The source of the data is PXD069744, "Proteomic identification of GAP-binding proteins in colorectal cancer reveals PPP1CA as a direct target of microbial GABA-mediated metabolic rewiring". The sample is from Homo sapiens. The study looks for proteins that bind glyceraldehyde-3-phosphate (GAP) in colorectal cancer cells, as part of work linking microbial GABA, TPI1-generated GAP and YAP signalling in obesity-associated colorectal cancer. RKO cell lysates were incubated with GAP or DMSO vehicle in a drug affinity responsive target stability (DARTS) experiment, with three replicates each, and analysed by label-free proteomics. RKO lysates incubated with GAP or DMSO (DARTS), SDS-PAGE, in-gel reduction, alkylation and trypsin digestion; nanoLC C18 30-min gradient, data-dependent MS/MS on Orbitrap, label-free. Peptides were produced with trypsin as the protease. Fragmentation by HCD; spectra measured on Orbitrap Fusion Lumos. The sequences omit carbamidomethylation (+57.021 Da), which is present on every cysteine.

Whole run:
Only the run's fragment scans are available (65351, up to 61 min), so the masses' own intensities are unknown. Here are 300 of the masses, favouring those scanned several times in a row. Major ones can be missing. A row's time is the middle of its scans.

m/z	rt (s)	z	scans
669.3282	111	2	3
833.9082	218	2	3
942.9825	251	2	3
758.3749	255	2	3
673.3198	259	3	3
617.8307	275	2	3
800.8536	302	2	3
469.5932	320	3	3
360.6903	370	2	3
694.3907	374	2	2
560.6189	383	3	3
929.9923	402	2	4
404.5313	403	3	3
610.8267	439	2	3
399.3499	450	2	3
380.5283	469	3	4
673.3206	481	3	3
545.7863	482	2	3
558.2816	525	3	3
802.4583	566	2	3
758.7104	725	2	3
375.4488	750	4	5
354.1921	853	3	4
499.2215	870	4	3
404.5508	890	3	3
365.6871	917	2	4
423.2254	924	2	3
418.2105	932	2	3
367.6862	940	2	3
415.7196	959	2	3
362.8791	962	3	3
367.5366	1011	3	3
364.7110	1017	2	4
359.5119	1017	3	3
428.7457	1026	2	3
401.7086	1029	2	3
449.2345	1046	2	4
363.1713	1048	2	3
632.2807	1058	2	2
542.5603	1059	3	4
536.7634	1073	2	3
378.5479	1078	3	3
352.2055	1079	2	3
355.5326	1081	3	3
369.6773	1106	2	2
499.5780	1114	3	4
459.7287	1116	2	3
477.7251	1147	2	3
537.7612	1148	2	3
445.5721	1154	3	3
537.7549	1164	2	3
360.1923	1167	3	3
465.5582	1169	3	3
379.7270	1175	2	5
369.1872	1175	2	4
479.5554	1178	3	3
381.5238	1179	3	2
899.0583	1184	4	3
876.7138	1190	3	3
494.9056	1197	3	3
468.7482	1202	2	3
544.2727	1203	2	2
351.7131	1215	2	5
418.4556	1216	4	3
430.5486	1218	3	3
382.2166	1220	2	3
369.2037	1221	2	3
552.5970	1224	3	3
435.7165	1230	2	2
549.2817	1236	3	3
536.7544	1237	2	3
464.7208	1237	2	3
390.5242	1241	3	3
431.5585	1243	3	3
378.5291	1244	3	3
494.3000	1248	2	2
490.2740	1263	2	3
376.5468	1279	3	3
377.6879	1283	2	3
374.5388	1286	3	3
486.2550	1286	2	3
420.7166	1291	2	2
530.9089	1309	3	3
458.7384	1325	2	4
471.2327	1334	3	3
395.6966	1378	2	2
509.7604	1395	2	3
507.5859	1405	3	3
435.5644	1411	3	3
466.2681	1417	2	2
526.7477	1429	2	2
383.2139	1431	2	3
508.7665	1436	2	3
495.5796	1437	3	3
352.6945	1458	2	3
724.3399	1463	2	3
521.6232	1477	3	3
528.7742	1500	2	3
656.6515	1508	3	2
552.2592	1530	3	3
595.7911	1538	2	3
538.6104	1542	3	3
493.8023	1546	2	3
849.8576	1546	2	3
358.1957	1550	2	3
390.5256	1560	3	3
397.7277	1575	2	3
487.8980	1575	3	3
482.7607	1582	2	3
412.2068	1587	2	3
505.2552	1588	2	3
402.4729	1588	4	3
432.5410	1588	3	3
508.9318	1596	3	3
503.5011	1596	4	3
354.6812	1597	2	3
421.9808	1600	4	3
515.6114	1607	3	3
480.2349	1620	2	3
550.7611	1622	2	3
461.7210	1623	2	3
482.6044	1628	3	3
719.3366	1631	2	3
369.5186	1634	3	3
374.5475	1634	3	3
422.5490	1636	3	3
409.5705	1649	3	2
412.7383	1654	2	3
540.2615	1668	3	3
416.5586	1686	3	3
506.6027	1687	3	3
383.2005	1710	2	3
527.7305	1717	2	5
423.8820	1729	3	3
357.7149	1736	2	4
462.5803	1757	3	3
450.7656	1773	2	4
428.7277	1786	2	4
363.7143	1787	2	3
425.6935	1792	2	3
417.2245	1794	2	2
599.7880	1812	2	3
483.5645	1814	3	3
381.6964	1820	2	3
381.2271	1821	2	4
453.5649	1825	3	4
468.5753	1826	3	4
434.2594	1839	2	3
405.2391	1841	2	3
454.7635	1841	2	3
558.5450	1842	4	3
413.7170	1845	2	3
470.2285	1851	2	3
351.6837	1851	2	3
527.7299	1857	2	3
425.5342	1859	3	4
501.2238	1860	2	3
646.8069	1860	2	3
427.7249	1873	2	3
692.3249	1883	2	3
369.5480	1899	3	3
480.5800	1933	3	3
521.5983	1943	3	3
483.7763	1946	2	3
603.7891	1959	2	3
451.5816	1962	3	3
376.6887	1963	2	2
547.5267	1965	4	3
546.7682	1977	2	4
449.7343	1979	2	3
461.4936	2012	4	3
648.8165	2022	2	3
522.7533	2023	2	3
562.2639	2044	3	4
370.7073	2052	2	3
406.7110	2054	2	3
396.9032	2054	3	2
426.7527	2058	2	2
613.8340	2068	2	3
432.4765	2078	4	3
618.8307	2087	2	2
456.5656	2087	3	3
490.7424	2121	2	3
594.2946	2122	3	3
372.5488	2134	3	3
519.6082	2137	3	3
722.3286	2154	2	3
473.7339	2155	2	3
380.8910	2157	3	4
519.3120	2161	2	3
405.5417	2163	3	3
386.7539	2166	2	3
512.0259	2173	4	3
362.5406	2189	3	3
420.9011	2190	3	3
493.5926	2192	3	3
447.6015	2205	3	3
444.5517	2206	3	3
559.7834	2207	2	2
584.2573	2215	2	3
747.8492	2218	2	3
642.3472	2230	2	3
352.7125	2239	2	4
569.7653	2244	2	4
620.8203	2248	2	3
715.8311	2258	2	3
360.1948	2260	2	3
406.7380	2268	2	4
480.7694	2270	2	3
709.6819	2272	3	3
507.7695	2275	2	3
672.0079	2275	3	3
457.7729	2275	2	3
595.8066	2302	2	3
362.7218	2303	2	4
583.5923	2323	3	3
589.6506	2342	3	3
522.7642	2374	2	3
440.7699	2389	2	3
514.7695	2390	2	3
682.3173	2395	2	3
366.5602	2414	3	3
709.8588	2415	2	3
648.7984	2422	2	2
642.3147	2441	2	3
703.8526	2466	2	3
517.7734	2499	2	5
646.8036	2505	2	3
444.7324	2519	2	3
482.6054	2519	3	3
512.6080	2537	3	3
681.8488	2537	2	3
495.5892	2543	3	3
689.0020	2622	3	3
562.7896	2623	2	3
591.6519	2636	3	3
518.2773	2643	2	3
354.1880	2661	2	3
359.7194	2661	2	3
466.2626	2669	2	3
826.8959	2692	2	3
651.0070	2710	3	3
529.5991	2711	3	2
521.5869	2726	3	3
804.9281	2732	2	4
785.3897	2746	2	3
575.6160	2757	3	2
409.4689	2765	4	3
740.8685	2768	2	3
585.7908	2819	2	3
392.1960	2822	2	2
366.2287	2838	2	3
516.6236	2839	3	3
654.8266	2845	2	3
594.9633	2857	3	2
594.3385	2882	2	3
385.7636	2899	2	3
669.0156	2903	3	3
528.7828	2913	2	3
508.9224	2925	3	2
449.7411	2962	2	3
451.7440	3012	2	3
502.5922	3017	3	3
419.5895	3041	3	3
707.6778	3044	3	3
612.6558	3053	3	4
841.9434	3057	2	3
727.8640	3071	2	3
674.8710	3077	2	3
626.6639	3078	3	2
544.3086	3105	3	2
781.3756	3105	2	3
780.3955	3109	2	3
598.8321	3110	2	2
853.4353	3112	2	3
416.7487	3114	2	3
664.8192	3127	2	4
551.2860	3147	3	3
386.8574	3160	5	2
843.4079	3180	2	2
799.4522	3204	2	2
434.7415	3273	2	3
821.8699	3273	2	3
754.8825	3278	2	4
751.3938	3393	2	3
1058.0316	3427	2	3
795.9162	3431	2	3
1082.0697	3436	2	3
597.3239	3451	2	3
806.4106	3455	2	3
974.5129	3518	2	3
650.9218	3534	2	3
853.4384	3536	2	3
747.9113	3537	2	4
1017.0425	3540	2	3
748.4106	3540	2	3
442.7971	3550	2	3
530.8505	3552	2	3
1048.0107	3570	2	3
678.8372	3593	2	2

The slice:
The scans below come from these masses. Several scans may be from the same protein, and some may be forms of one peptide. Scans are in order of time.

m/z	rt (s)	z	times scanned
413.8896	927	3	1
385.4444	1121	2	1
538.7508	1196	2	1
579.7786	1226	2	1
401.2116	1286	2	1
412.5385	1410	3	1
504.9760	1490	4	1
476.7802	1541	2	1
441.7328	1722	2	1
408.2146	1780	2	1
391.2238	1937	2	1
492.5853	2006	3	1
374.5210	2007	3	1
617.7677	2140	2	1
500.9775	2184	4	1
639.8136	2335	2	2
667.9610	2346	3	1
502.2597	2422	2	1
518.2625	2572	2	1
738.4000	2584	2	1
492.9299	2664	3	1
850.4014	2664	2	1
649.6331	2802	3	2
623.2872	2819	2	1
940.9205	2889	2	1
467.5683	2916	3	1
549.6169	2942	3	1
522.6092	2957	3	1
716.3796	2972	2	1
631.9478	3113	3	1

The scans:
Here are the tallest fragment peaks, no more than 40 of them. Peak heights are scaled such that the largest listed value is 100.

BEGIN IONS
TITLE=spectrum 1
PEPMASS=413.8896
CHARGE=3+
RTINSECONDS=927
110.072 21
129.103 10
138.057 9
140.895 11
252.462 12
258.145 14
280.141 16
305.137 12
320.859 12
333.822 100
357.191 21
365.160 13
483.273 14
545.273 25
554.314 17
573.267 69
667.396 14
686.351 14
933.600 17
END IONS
Matches:
- RAQ[Deamidated]SELAAHQK: probable
Protein: Proteasome subunit alpha type-1 (PSMA1, P25786)
Annotated peaks: b5 at 573.267 | a5 at 545.273 | immonium H at 110.072 | b3 at 357.191 | y5 at 554.314 | internal AAH at 280.141 | b6 at 686.351 | y6 at 667.396 | y4 at 483.273 | y2-NH3 at 258.145 | y1-H2O at 129.103

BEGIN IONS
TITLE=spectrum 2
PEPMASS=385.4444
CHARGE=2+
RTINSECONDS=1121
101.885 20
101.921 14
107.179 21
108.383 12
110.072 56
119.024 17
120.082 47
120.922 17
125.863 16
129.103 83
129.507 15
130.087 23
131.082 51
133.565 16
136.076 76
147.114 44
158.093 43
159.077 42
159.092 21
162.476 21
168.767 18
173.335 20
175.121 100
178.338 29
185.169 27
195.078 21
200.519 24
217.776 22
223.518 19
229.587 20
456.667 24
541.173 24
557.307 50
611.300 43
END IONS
Matches: unknown

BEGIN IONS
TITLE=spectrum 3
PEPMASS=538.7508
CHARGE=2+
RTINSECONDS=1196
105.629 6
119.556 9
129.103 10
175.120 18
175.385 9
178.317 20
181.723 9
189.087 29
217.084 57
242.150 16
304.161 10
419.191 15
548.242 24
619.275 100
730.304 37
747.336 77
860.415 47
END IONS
Matches:
- SEIQAEQ[Deamidated]DR: probable
Protein: MICOS complex subunit MIC60 (IMMT, Q16891)
Annotated peaks: y5 at 619.275 | y6 at 747.336 | b2 at 217.084 | y7 at 860.415 | y6-NH3 at 730.304 | a2 at 189.087 | y4 at 548.242 | y1 at 175.120 | internal IQ at 242.150 | y3 at 419.191

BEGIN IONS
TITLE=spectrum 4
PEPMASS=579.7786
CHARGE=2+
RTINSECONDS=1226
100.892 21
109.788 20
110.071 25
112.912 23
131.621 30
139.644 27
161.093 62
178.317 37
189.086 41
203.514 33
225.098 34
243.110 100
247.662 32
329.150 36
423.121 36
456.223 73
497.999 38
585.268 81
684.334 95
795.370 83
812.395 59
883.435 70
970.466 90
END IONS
Matches:
- TSSAQVEGGVHS: confident
Protein: Inosine-5'-monophosphate dehydrogenase 2 (IMPDH2, P12268)
Annotated peaks: y2 at 243.110 | y7 at 684.334 | y10 at 970.466 | y8-NH3 at 795.370 | y6 at 585.268 | y5 at 456.223 | y9 at 883.435 | a2 at 161.093 | y8 at 812.395 | b2 at 189.086 | b4-H2O at 329.150 | y2-H2O at 225.098 | immonium H at 110.071

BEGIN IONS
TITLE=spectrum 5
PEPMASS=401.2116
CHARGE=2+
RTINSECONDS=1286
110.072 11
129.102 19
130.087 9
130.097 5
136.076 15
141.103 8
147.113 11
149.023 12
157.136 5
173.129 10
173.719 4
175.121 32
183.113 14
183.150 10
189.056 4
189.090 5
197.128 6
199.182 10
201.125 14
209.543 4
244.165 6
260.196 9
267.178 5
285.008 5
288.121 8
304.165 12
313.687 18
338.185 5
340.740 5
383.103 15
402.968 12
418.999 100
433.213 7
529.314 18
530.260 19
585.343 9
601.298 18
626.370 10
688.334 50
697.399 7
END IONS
Matches:
- ISAPQ[Deamidated]ER: confident
Protein: Alpha-centractin (ACTR1A, P61163) (or a close relative)
Annotated peaks: y6 at 688.334 | y1 at 175.121 | y4 at 530.260 | y5 at 601.298 | b2 at 201.125 | b2-H2O at 183.113 | y2 at 304.165 | a2 at 173.129 | y3 at 433.213 | a3 at 244.165

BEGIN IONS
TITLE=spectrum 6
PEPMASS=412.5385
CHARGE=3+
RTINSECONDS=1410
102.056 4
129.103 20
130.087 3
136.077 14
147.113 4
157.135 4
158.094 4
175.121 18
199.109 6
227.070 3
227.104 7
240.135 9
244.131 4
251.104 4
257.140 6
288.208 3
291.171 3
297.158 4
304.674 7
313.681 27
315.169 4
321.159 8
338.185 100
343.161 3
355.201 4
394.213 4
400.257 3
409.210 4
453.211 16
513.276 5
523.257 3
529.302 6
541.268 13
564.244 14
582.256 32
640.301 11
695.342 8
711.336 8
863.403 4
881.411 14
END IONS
Matches:
- PEKGEIEDYR: confident
Protein: Polyribonucleotide nucleotidyltransferase 1, mitochondrial (PNPT1, Q8TCS8)
Annotated peaks: y2 at 338.185 | y4 at 582.256 | y1 at 175.121 | y3 at 453.211 | immonium Y at 136.077 | y4-H2O at 564.244 | y7 at 881.411 | b5 at 541.268 | y2-NH3 at 321.159 | y5 at 695.342 | b2 at 227.104 | a2 at 199.109 | y1-NH3 at 158.094 | b4-H2O at 394.213 | internal EKG at 315.169 | internal EKG-H2O at 297.158 | b3 at 355.201 | y7-H2O at 863.403 | immonium E at 102.056 | b5-H2O at 523.257

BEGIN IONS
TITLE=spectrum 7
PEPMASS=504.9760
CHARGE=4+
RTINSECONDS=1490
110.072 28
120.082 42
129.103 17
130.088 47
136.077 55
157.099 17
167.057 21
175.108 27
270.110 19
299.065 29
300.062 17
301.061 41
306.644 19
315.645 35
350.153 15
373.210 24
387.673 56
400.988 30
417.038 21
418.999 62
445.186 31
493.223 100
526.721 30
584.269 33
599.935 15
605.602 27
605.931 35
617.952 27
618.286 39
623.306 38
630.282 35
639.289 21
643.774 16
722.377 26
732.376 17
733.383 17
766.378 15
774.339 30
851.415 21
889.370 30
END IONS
Matches:
- TTM[Oxidation]RPQSFYDGSHSCAR: confident
Protein: S-methyl-5'-thioadenosine phosphorylase (MTAP, Q13126)
Annotated peaks: y4 at 493.223 | y7++ at 387.673 | immonium Y at 136.077 | immonium F at 120.082 | y5 at 630.282 | y15+++ isotope at 605.931 | y5++ at 315.645 | y8++ at 445.186 | y9++ at 526.721 | y7 at 774.339 | y8 at 889.370 | immonium H at 110.072 | y15+++ at 605.602 | a2 at 175.108 | y16+++ at 639.289 | y5-H2O++ at 306.644 | y11++ at 643.774 | y6-H2O++ at 350.153

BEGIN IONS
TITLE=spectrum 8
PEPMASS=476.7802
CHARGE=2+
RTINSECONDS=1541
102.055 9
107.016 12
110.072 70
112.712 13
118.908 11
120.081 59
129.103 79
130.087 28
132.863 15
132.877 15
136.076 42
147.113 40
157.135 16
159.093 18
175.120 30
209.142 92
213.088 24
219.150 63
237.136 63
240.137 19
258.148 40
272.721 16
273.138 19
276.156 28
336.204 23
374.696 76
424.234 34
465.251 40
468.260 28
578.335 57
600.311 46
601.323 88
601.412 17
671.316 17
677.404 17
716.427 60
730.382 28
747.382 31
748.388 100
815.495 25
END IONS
Matches:
- HVVQ[Deamidated]IVEK: confident
Protein: SR-related and CTD-associated factor 4 (SCAF4, O95104)
Annotated peaks: a2 at 209.142 | y1-H2O at 129.103 | immonium H at 110.072 | b2 at 237.136 | y6 at 716.427 | b5 at 578.335 | y2-H2O at 258.148 | y1 at 147.113 | b4 at 465.251 | y1-NH3 at 130.087 | y2 at 276.156 | prec-NH3++ at 468.260 | y7 at 815.495 | b3 at 336.204 | b6 at 677.404 | immonium E at 102.055

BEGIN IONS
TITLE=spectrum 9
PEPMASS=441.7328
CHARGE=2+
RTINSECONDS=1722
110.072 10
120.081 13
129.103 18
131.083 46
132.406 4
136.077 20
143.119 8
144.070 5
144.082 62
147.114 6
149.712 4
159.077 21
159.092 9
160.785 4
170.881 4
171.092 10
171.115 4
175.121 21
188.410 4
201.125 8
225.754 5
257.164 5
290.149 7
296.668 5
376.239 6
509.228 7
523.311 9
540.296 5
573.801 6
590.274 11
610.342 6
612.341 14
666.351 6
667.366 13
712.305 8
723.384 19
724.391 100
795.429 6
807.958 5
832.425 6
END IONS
Matches: no peptide assigned

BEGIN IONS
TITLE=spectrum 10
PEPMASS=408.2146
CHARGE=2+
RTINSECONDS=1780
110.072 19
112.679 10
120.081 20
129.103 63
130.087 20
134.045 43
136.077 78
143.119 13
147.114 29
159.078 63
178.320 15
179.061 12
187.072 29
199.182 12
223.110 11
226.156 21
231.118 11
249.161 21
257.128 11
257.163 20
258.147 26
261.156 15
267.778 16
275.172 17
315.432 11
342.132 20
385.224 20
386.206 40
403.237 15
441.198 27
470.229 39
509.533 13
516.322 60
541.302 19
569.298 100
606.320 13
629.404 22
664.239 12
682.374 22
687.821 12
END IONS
Matches:
- KPEDVLD: probable
Protein: Basigin (BSG, P35613)
Annotated peaks: b5 at 569.298 | y1 at 134.045 | b4 at 470.229 | internal PEDV at 441.198 | b6 at 682.374 | b2 at 226.156 | internal PED at 342.132 | a5 at 541.302

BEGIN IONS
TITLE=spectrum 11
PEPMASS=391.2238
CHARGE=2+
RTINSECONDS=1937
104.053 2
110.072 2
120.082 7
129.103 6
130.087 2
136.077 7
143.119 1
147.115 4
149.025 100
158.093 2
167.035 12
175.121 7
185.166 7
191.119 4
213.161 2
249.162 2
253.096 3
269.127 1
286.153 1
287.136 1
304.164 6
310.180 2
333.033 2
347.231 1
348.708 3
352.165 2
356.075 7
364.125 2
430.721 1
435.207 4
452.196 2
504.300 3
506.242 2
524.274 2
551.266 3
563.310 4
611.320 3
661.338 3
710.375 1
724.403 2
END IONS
Matches:
- GLVHAER: probable
Protein: Tyrosine-protein phosphatase non-receptor type 21 (PTPN21, Q16825)
Annotated peaks: y1 at 175.121 | y2 at 304.164 | y5 at 611.320 | y6 at 724.403 | y1-NH3 at 158.093 | immonium H at 110.072 | a2 at 143.119 | y2-NH3 at 287.136 | y2-H2O at 286.153

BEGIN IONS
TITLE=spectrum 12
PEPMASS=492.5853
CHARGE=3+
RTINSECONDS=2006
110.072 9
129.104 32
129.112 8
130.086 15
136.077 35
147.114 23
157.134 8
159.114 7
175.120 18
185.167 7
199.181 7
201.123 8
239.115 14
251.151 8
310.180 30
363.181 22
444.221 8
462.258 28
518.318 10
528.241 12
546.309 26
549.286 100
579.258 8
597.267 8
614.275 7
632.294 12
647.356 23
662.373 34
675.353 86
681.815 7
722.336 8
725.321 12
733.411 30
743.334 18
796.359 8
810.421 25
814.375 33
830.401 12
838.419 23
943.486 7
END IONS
Matches:
- THSTTSQAISVGMR: confident
Protein: Zinc phosphodiesterase ELAC protein 2 (ELAC2, Q9BQ52)
Annotated peaks: y5 at 549.286 | y6 at 662.373 | b8 at 814.375 | y7 at 733.411 | y4 at 462.258 | y3 at 363.181 | b7 at 743.334 | y1 at 175.120 | b2 at 239.115 | b5 at 528.241 | b7-H2O at 725.321 | immonium H at 110.072 | b6-H2O at 597.267 | internal IS at 201.123 | b8-H2O at 796.359

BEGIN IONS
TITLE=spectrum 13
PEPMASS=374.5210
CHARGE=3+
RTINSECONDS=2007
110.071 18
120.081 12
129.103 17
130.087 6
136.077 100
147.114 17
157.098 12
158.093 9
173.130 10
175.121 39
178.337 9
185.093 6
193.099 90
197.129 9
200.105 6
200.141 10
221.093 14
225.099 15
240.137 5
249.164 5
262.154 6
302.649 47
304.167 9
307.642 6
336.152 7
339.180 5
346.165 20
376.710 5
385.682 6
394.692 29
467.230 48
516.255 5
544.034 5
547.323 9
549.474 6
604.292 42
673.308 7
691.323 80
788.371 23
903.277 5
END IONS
Matches:
- GYLPSHYER: confident
Protein: Pre-mRNA-processing-splicing factor 8 (PRPF8, Q6P2Q9)
Annotated peaks: immonium Y at 136.077 | a2 at 193.099 | y5 at 691.323 | y3 at 467.230 | y4++ at 302.649 | y4 at 604.292 | y1 at 175.121 | y6++ at 394.692 | y6 at 788.371 | y5++ at 346.165 | immonium H at 110.071 | internal SH at 225.099 | b2 at 221.093 | internal PS-CO at 157.098 | y1-NH3 at 158.093 | y2 at 304.167 | y5-H2O at 673.308 | internal PS at 185.093

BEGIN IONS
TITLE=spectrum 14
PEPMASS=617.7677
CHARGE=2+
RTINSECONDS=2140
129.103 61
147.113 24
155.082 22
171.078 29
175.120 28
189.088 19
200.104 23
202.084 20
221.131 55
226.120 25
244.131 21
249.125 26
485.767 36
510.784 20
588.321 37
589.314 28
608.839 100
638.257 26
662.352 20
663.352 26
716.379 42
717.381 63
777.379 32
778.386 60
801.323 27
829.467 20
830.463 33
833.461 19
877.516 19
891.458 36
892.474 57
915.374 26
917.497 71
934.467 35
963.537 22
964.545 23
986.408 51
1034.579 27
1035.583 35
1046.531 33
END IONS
Matches:
- TFANYSTCDR: confident
Protein: NAD(+) hydrolase SARM1 (SARM1, Q6SZW1)
Annotated peaks: a2 at 221.131 | y8 at 986.408 | y1 at 175.120 | y6 at 801.323 | b2 at 249.125 | y5 at 638.257 | y7 at 915.374

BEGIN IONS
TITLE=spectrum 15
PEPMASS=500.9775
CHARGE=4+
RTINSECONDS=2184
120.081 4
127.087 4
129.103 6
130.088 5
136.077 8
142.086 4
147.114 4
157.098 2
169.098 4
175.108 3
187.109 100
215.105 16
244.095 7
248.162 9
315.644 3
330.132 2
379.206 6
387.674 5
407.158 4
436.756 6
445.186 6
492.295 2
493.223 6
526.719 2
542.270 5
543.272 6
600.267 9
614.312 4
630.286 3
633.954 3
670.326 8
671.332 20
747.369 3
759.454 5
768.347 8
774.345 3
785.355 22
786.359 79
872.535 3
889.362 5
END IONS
Compared with scan 7, the neutral mass is about 15.99 Da lighter. The peaks in common include that scan's y4, y5, y5++, y7, y7++, y8, y8++ and y9++. Moved by the same mass, divided by the ion's charge: scan 7's y15+++ to 600.267, y16+++ to 633.954.
Matches:
- TTMRPQSFYDGSHSCAR: probable
Protein: S-methyl-5'-thioadenosine phosphorylase (MTAP, Q13126)
Annotated peaks: b7-NH3 at 785.355 | y15+++ at 600.267 | immonium Y at 136.077 | y4 at 493.223 | y8++ at 445.186 | y8 at 889.362 | y7++ at 387.674 | immonium F at 120.081 | y16+++ at 633.954 | y5++ at 315.644 | a2 at 175.108 | y7 at 774.345 | y5 at 630.286 | y9++ at 526.719
Another precursor seems to contribute: DVDGAYMTK, charge 2, m/z 500.23; its peaks: y1 at 147.114 | b2 at 215.105 | y2 at 248.162 | b3 at 330.132 | y3 at 379.206 | y4 at 542.270 | y6 at 670.326

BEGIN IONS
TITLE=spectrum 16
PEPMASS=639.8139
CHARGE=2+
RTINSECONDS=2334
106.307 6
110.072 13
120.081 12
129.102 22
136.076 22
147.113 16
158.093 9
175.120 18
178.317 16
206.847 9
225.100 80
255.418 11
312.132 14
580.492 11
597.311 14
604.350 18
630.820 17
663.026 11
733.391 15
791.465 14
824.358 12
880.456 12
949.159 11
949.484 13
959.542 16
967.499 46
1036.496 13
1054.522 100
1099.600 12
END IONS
Matches:
- SHSSFQ[Deamidated]ASLTGR: confident
Protein: Transmembrane protein 214 (TMEM214, Q6NUQ4)
Annotated peaks: y10 at 1054.522 | b2 at 225.100 | y9 at 967.499 | y6 at 604.350 | y1 at 175.120 | y7 at 733.391 | b3 at 312.132 | y9-H2O at 949.484 | immonium H at 110.072 | y8 at 880.456 | immonium F at 120.081 | y1-NH3 at 158.093

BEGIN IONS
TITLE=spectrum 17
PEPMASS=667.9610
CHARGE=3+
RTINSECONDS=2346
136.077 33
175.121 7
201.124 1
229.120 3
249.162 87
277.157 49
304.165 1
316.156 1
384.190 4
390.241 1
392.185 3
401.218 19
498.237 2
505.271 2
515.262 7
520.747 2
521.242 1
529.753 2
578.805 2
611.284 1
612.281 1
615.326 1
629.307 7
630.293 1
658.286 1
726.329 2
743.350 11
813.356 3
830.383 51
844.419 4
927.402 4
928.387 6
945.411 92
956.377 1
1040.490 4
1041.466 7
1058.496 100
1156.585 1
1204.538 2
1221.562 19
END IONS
Matches: unidentified

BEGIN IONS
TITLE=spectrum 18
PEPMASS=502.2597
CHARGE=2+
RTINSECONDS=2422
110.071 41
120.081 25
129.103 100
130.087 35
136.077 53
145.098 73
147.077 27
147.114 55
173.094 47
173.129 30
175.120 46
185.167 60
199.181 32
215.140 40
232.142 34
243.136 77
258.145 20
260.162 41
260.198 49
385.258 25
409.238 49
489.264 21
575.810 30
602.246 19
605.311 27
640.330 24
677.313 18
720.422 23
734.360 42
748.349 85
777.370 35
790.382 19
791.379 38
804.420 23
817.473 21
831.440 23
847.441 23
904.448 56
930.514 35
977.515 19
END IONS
Matches:
- VGVAFDHMK: confident
Protein: Zinc phosphodiesterase ELAC protein 2 (ELAC2, Q9BQ52)
Annotated peaks: a2 at 129.103 | y6 at 748.349 | y8 at 904.448 | y1 at 147.114 | immonium H at 110.071 | y1-NH3 at 130.087 | immonium F at 120.081 | y5 at 677.313

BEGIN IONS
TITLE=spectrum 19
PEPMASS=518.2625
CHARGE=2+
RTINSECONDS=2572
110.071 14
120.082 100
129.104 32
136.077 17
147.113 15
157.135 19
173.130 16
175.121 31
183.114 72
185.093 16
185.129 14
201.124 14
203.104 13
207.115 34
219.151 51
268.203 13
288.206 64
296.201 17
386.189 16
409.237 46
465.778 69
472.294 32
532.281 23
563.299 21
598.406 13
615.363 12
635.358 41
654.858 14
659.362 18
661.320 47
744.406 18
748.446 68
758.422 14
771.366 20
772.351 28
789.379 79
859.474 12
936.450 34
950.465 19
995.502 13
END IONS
Matches:
- VFQEEDLR: confident
Protein: Exportin-4 (XPO4, Q9C0E2)
Annotated peaks: immonium F at 120.082 | y6 at 789.379 | y2 at 288.206 | a2 at 219.151 | y5 at 661.320 | y7 at 936.450 | y1 at 175.121 | y6-NH3 at 772.351 | y4 at 532.281 | y6-H2O at 771.366 | y6-H2O++ at 386.189

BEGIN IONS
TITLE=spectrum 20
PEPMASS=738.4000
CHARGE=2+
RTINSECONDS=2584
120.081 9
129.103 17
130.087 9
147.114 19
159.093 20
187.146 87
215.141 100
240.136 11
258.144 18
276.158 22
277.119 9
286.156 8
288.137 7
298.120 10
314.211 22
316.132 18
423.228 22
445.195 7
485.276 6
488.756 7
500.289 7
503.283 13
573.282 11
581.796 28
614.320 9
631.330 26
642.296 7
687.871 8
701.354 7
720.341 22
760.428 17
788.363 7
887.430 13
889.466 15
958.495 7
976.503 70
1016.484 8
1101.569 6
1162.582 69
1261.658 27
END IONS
Matches:
- TLVWSEKEQVEK: confident
Protein: Leukotriene A-4 hydrolase (LTA4H, P09960)
Annotated peaks: b2 at 215.141 | a2 at 187.146 | y8 at 976.503 | y9 at 1162.582 | y9++ at 581.796 | y10 at 1261.658 | y10++ at 631.330 | y2 at 276.158 | b3 at 314.211 | immonium W at 159.093 | y1 at 147.114 | y2-H2O at 258.144 | y1-H2O at 129.103 | y6 at 760.428 | y7 at 889.466 | y4 at 503.283 | y9-NH3++ at 573.282 | y5-H2O at 614.320 | y1-NH3 at 130.087 | internal VW at 286.156 | y11++ at 687.871 | b4 at 500.289 | y8++ at 488.756 | y8-H2O at 958.495 | b9 at 1101.569 | y4-H2O at 485.276

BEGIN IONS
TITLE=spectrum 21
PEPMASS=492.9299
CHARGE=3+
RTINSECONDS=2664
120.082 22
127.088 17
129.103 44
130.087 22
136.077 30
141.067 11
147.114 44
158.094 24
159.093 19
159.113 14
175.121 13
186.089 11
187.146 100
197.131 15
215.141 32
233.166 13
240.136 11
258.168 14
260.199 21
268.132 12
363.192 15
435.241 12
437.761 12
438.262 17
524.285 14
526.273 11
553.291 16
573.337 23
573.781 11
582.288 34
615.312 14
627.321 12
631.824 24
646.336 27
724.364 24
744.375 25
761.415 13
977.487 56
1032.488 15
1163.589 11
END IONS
Against scan 20, the neutral mass is about 0.98 Da heavier. The peaks in common include that scan's b2 and y1. Shifted by that mass, divided by the ion's charge: scan 20's y6 to 761.415, y8 to 977.487, y9++ to 582.288, y10++ to 631.824.
Matches:
- TLVWSEKEQ[Deamidated]VEK: probable
Protein: Leukotriene A-4 hydrolase (LTA4H, P09960)
Annotated peaks: a2 at 187.146 | y8 at 977.487 | y1-H2O at 129.103 | y1 at 147.114 | y9++ at 582.288 | b2 at 215.141 | y10++ at 631.824 | y1-NH3 at 130.087 | immonium W at 159.093 | b2-H2O at 197.131 | y6 at 761.415

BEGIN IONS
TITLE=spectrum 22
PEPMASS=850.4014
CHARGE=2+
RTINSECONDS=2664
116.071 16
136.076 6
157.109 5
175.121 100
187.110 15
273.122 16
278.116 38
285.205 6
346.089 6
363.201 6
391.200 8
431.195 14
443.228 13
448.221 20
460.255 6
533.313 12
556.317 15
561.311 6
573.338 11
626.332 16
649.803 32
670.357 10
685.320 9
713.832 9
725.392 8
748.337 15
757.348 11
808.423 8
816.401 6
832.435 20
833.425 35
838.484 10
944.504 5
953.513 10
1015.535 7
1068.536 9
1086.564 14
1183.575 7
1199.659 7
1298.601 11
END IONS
Matches:
- RKPEDVLDDDDAGSAP: confident
Protein: Basigin (BSG, P35613)
Annotated peaks: b11++ at 649.803 | b5 at 626.332 | y1 at 116.071 | y2 at 187.110 | b14-H2O++ at 748.337 | b14++ at 757.348 | b11 at 1298.601 | b7 at 838.484 | b8 at 953.513 | b9 at 1068.536 | b12++ at 685.320 | b13++ at 713.832 | b10 at 1183.575 | internal DDD at 346.089 | b2 at 285.205

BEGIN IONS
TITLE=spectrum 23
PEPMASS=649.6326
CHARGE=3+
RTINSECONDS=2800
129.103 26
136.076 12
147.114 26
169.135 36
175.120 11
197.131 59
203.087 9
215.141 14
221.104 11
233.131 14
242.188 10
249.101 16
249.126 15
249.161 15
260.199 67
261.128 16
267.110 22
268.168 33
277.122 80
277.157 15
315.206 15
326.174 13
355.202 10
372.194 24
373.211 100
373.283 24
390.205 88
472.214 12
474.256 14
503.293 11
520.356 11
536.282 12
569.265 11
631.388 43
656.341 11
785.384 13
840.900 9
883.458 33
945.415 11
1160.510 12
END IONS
Matches:
- EHPYLFSQCQ[Deamidated]AIHCR: probable
Protein: Leukotriene A-4 hydrolase (LTA4H, P09960)
Annotated peaks: b2 at 267.110 | b2-H2O at 249.101 | y6 at 785.384 | y3 at 472.214 | immonium Y at 136.076 | y9 at 1160.510 | y7 at 945.415 | y1 at 175.120 | y5 at 656.341 | y13++ at 840.900

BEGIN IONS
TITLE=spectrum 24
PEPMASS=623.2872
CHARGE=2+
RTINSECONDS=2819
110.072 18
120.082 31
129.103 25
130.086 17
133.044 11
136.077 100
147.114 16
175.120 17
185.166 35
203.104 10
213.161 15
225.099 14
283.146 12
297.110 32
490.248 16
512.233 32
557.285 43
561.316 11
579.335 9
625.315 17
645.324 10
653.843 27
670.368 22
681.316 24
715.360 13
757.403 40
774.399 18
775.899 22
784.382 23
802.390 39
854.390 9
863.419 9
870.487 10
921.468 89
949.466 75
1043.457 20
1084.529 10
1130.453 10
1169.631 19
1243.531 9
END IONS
Matches:
- TTMRPQSFYD: confident
Protein: S-methyl-5'-thioadenosine phosphorylase (MTAP, Q13126)
Annotated peaks: immonium Y at 136.077 | a8 at 921.468 | b8 at 949.466 | b7 at 802.390 | y2 at 297.110 | immonium F at 120.082 | b7-H2O at 784.382 | a7 at 774.399 | b4 at 490.248 | b6 at 715.360 | b2 at 203.104

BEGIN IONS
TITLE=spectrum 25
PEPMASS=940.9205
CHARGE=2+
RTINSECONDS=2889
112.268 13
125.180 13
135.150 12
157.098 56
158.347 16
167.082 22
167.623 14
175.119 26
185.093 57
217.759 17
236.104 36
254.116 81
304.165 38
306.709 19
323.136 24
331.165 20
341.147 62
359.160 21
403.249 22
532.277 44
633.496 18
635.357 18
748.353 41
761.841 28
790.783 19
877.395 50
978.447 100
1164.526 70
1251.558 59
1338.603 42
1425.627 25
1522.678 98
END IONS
Matches:
- SPSSPSSSWTETDVEER: confident
Protein: 2',5'-phosphodiesterase 12 (PDE12, Q6L8Q7)
Annotated peaks: y8 at 978.447 | y13 at 1522.678 | b3-H2O at 254.116 | y9 at 1164.526 | b4-H2O at 341.147 | y10 at 1251.558 | b2 at 185.093 | a2 at 157.098 | y7 at 877.395 | y4 at 532.277 | y11 at 1338.603 | y6 at 748.353 | y2 at 304.165 | y13++ at 761.841 | y1 at 175.119 | y12 at 1425.627 | b2-H2O at 167.082 | b4 at 359.160 | a4 at 331.165

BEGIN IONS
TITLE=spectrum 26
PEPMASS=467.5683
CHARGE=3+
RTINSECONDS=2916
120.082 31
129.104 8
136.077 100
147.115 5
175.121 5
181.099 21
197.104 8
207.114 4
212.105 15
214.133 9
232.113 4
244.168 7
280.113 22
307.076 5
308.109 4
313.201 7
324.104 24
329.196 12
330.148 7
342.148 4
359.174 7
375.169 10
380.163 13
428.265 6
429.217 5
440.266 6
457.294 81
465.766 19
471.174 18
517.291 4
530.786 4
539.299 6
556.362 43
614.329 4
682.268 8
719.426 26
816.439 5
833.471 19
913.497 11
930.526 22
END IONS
Matches:
- YCFPNYVGRPK: confident
Protein: Alpha-centractin (ACTR1A, P61163) (or a close relative)
Annotated peaks: immonium Y at 136.077 | y4 at 457.294 | y5 at 556.362 | immonium F at 120.082 | y6 at 719.426 | b2 at 324.104 | y8 at 930.526 | internal CF-CO at 280.113 | y8++ at 465.766 | y7 at 833.471 | b3 at 471.174 | internal PN at 212.105 | y8-NH3 at 913.497 | internal PNY at 375.169 | internal GR at 214.133 | b5 at 682.268 | y1-H2O at 129.104 | internal VGR at 313.201 | y2 at 244.168 | internal FPN at 359.174 | y4-NH3 at 440.266 | y9++ at 539.299 | y7-NH3 at 816.439 | y1 at 147.115 | y9-NH3++ at 530.786 | internal CF at 308.109

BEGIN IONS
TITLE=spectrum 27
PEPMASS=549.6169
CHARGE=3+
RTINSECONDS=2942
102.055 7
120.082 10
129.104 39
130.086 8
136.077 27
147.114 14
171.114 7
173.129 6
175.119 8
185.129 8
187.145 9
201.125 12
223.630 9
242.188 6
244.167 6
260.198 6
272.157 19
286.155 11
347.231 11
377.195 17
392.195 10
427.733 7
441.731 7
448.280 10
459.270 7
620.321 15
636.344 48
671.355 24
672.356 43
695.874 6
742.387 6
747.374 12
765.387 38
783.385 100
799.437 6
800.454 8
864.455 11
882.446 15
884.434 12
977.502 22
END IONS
Matches:
- YGRPPPDVEGMTSLK: confident
Protein: Serine/arginine-rich splicing factor 2 (SRSF2, Q01130)
Annotated peaks: b7 at 783.385 | y6 at 636.344 | y1-H2O at 129.104 | y7 at 765.387 | immonium Y at 136.077 | b3 at 377.195 | b8 at 882.446 | y1 at 147.114 | y7-H2O at 747.374 | internal SL at 201.125 | y8 at 864.455 | b5++ at 286.155 | y3 at 347.231 | y4 at 448.280 | b7++ at 392.195 | y1-NH3 at 130.086 | immonium E at 102.055 | b8++ at 441.731 | y14++ at 742.387 | y2-H2O at 242.188 | internal SL-CO at 173.129 | y2 at 260.198

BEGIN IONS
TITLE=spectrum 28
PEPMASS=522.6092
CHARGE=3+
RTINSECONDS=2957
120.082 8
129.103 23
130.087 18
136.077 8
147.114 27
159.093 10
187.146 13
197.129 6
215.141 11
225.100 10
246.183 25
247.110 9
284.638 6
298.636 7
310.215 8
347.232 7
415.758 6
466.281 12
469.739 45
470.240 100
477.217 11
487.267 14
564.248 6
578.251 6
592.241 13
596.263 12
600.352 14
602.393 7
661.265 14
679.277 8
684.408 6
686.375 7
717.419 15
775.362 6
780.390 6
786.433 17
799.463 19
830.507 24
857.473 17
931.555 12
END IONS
Matches:
- SHFSHLAWINTPR: confident
Protein: Thioredoxin-dependent peroxide reductase, mitochondrial (PRDX3, P30048)
Annotated peaks: y4-NH3 at 470.240 | y6 at 786.433 | y7 at 857.473 | y5 at 600.352 | y4 at 487.267 | b5 at 596.263 | immonium W at 159.093 | b2 at 225.100 | immonium F at 120.082 | b5++ at 298.636 | b7 at 780.390 | b5-H2O at 578.251

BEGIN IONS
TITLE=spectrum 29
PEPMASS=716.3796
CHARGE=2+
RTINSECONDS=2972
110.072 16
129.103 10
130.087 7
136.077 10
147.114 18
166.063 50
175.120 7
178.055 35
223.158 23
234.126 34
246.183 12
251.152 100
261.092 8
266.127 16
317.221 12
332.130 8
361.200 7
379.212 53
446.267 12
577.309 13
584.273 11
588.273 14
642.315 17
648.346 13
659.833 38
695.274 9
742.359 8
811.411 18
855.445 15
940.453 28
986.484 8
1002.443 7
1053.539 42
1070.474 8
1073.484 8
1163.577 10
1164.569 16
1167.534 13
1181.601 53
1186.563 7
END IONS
Matches:
- IHQIEYAMEAVK: probable
Protein: Proteasome subunit alpha type-1 (PSMA1, P25786)
Annotated peaks: b2 at 251.152 | y10 at 1181.601 | b3 at 379.212 | y9 at 1053.539 | y11++ at 659.833 | y8 at 940.453 | a2 at 223.158 | y7 at 811.411 | y1 at 147.114 | y10-NH3 at 1164.569 | internal HQ at 266.127 | immonium H at 110.072 | b7 at 855.445 | y6 at 648.346 | y5 at 577.309 | y3 at 317.221 | y2 at 246.183 | y4 at 446.267 | y10-H2O at 1163.577 | immonium Y at 136.077 | y1-H2O at 129.103 | internal AME at 332.130 | b8 at 986.484 | internal ME at 261.092 | y1-NH3 at 130.087 | b10 at 1186.563 | b3-H2O at 361.200

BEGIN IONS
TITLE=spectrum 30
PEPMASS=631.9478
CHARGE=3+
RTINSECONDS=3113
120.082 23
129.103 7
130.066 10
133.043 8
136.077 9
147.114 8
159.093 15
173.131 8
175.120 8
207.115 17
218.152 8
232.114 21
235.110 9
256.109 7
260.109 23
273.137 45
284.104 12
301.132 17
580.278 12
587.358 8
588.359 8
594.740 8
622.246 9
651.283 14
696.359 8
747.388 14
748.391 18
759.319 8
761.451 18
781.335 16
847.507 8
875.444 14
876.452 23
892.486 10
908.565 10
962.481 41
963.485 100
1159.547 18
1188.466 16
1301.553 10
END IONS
Matches:
- FSVCVLGDQ[Deamidated]QHCDEAK: possible
- FSVCVLGDQQ[Deamidated]HCDEAK: possible
The doubt is over which residue is modified.
Protein: Large ribosomal subunit protein uL1 (RPL10A, P62906)
Annotated peaks (best match): immonium F at 120.082 | a2 at 207.115 | y10 at 1188.466 | y11++ at 651.283 | y11 at 1301.553 | b2 at 235.110 | y2 at 218.152 | y6 at 759.319 | y1 at 147.114 | y10++ at 594.740 | immonium C(cam) at 133.043 | y1-H2O at 129.103

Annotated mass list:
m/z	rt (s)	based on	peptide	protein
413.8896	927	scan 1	RAQ[Deamidated]SELAAHQK	PSMA1
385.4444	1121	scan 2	unknown	-
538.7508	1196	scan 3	SEIQAEQ[Deamidated]DR	IMMT
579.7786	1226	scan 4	TSSAQVEGGVHS	IMPDH2
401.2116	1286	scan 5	ISAPQ[Deamidated]ER	ACTR1A (or a close relative)
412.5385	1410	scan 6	PEKGEIEDYR	PNPT1
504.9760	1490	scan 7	TTM[Oxidation]RPQSFYDGSHSCAR	MTAP
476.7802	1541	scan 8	HVVQ[Deamidated]IVEK	SCAF4
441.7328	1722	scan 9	unknown	-
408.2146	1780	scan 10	KPEDVLD	BSG
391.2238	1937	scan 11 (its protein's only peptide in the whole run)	GLVHAER	PTPN21 (rests on one peptide)
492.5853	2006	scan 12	THSTTSQAISVGMR	ELAC2
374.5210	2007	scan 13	GYLPSHYER	PRPF8
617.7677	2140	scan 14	TFANYSTCDR	SARM1
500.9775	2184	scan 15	TTMRPQSFYDGSHSCAR	MTAP
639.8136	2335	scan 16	SHSSFQ[Deamidated]ASLTGR	TMEM214
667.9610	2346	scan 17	unknown	-
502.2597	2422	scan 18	VGVAFDHMK	ELAC2
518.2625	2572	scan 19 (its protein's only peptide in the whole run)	VFQEEDLR	XPO4 (rests on one peptide)
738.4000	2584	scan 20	TLVWSEKEQVEK	LTA4H
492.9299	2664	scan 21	TLVWSEKEQ[Deamidated]VEK	LTA4H
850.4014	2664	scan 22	RKPEDVLDDDDAGSAP	BSG
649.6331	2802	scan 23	EHPYLFSQCQ[Deamidated]AIHCR	LTA4H
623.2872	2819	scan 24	TTMRPQSFYD	MTAP
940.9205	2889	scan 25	SPSSPSSSWTETDVEER	PDE12
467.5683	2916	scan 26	YCFPNYVGRPK	ACTR1A (or a close relative)
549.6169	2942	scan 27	YGRPPPDVEGMTSLK	SRSF2
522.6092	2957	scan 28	SHFSHLAWINTPR	PRDX3
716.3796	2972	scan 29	IHQIEYAMEAVK	PSMA1
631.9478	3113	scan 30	FSVCVLGDQ[Deamidated]QHCDEAK (site uncertain)	RPL10A

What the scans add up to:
- Scans 1 and 29: 2 peptides of Proteasome subunit alpha type-1 (PSMA1, P25786). These scans cover residues 19-30 and 51-61 of its 263 residues.
- Scans 5 and 26: 2 peptides of Alpha-centractin (ACTR1A, P61163). These scans cover residues 33-43 and 330-336 of its 376 residues. Each could also come from a close relative.
- Scans 7, 15 and 24: 2 peptides of S-methyl-5'-thioadenosine phosphorylase (MTAP, Q13126). These scans cover residues 117-133 of its 283 residues.
- Scans 10 and 22: 2 peptides of Basigin (BSG, P35613). These scans cover residues 349-364 of its 385 residues.
- Scans 12 and 18: 2 peptides of Zinc phosphodiesterase ELAC protein 2 (ELAC2, Q9BQ52). These scans cover residues 701-714 and 743-751 of its 826 residues.
- Scans 20, 21 and 23: 2 peptides of Leukotriene A-4 hydrolase (LTA4H, P09960). These scans cover residues 128-142 and 219-230 of its 611 residues.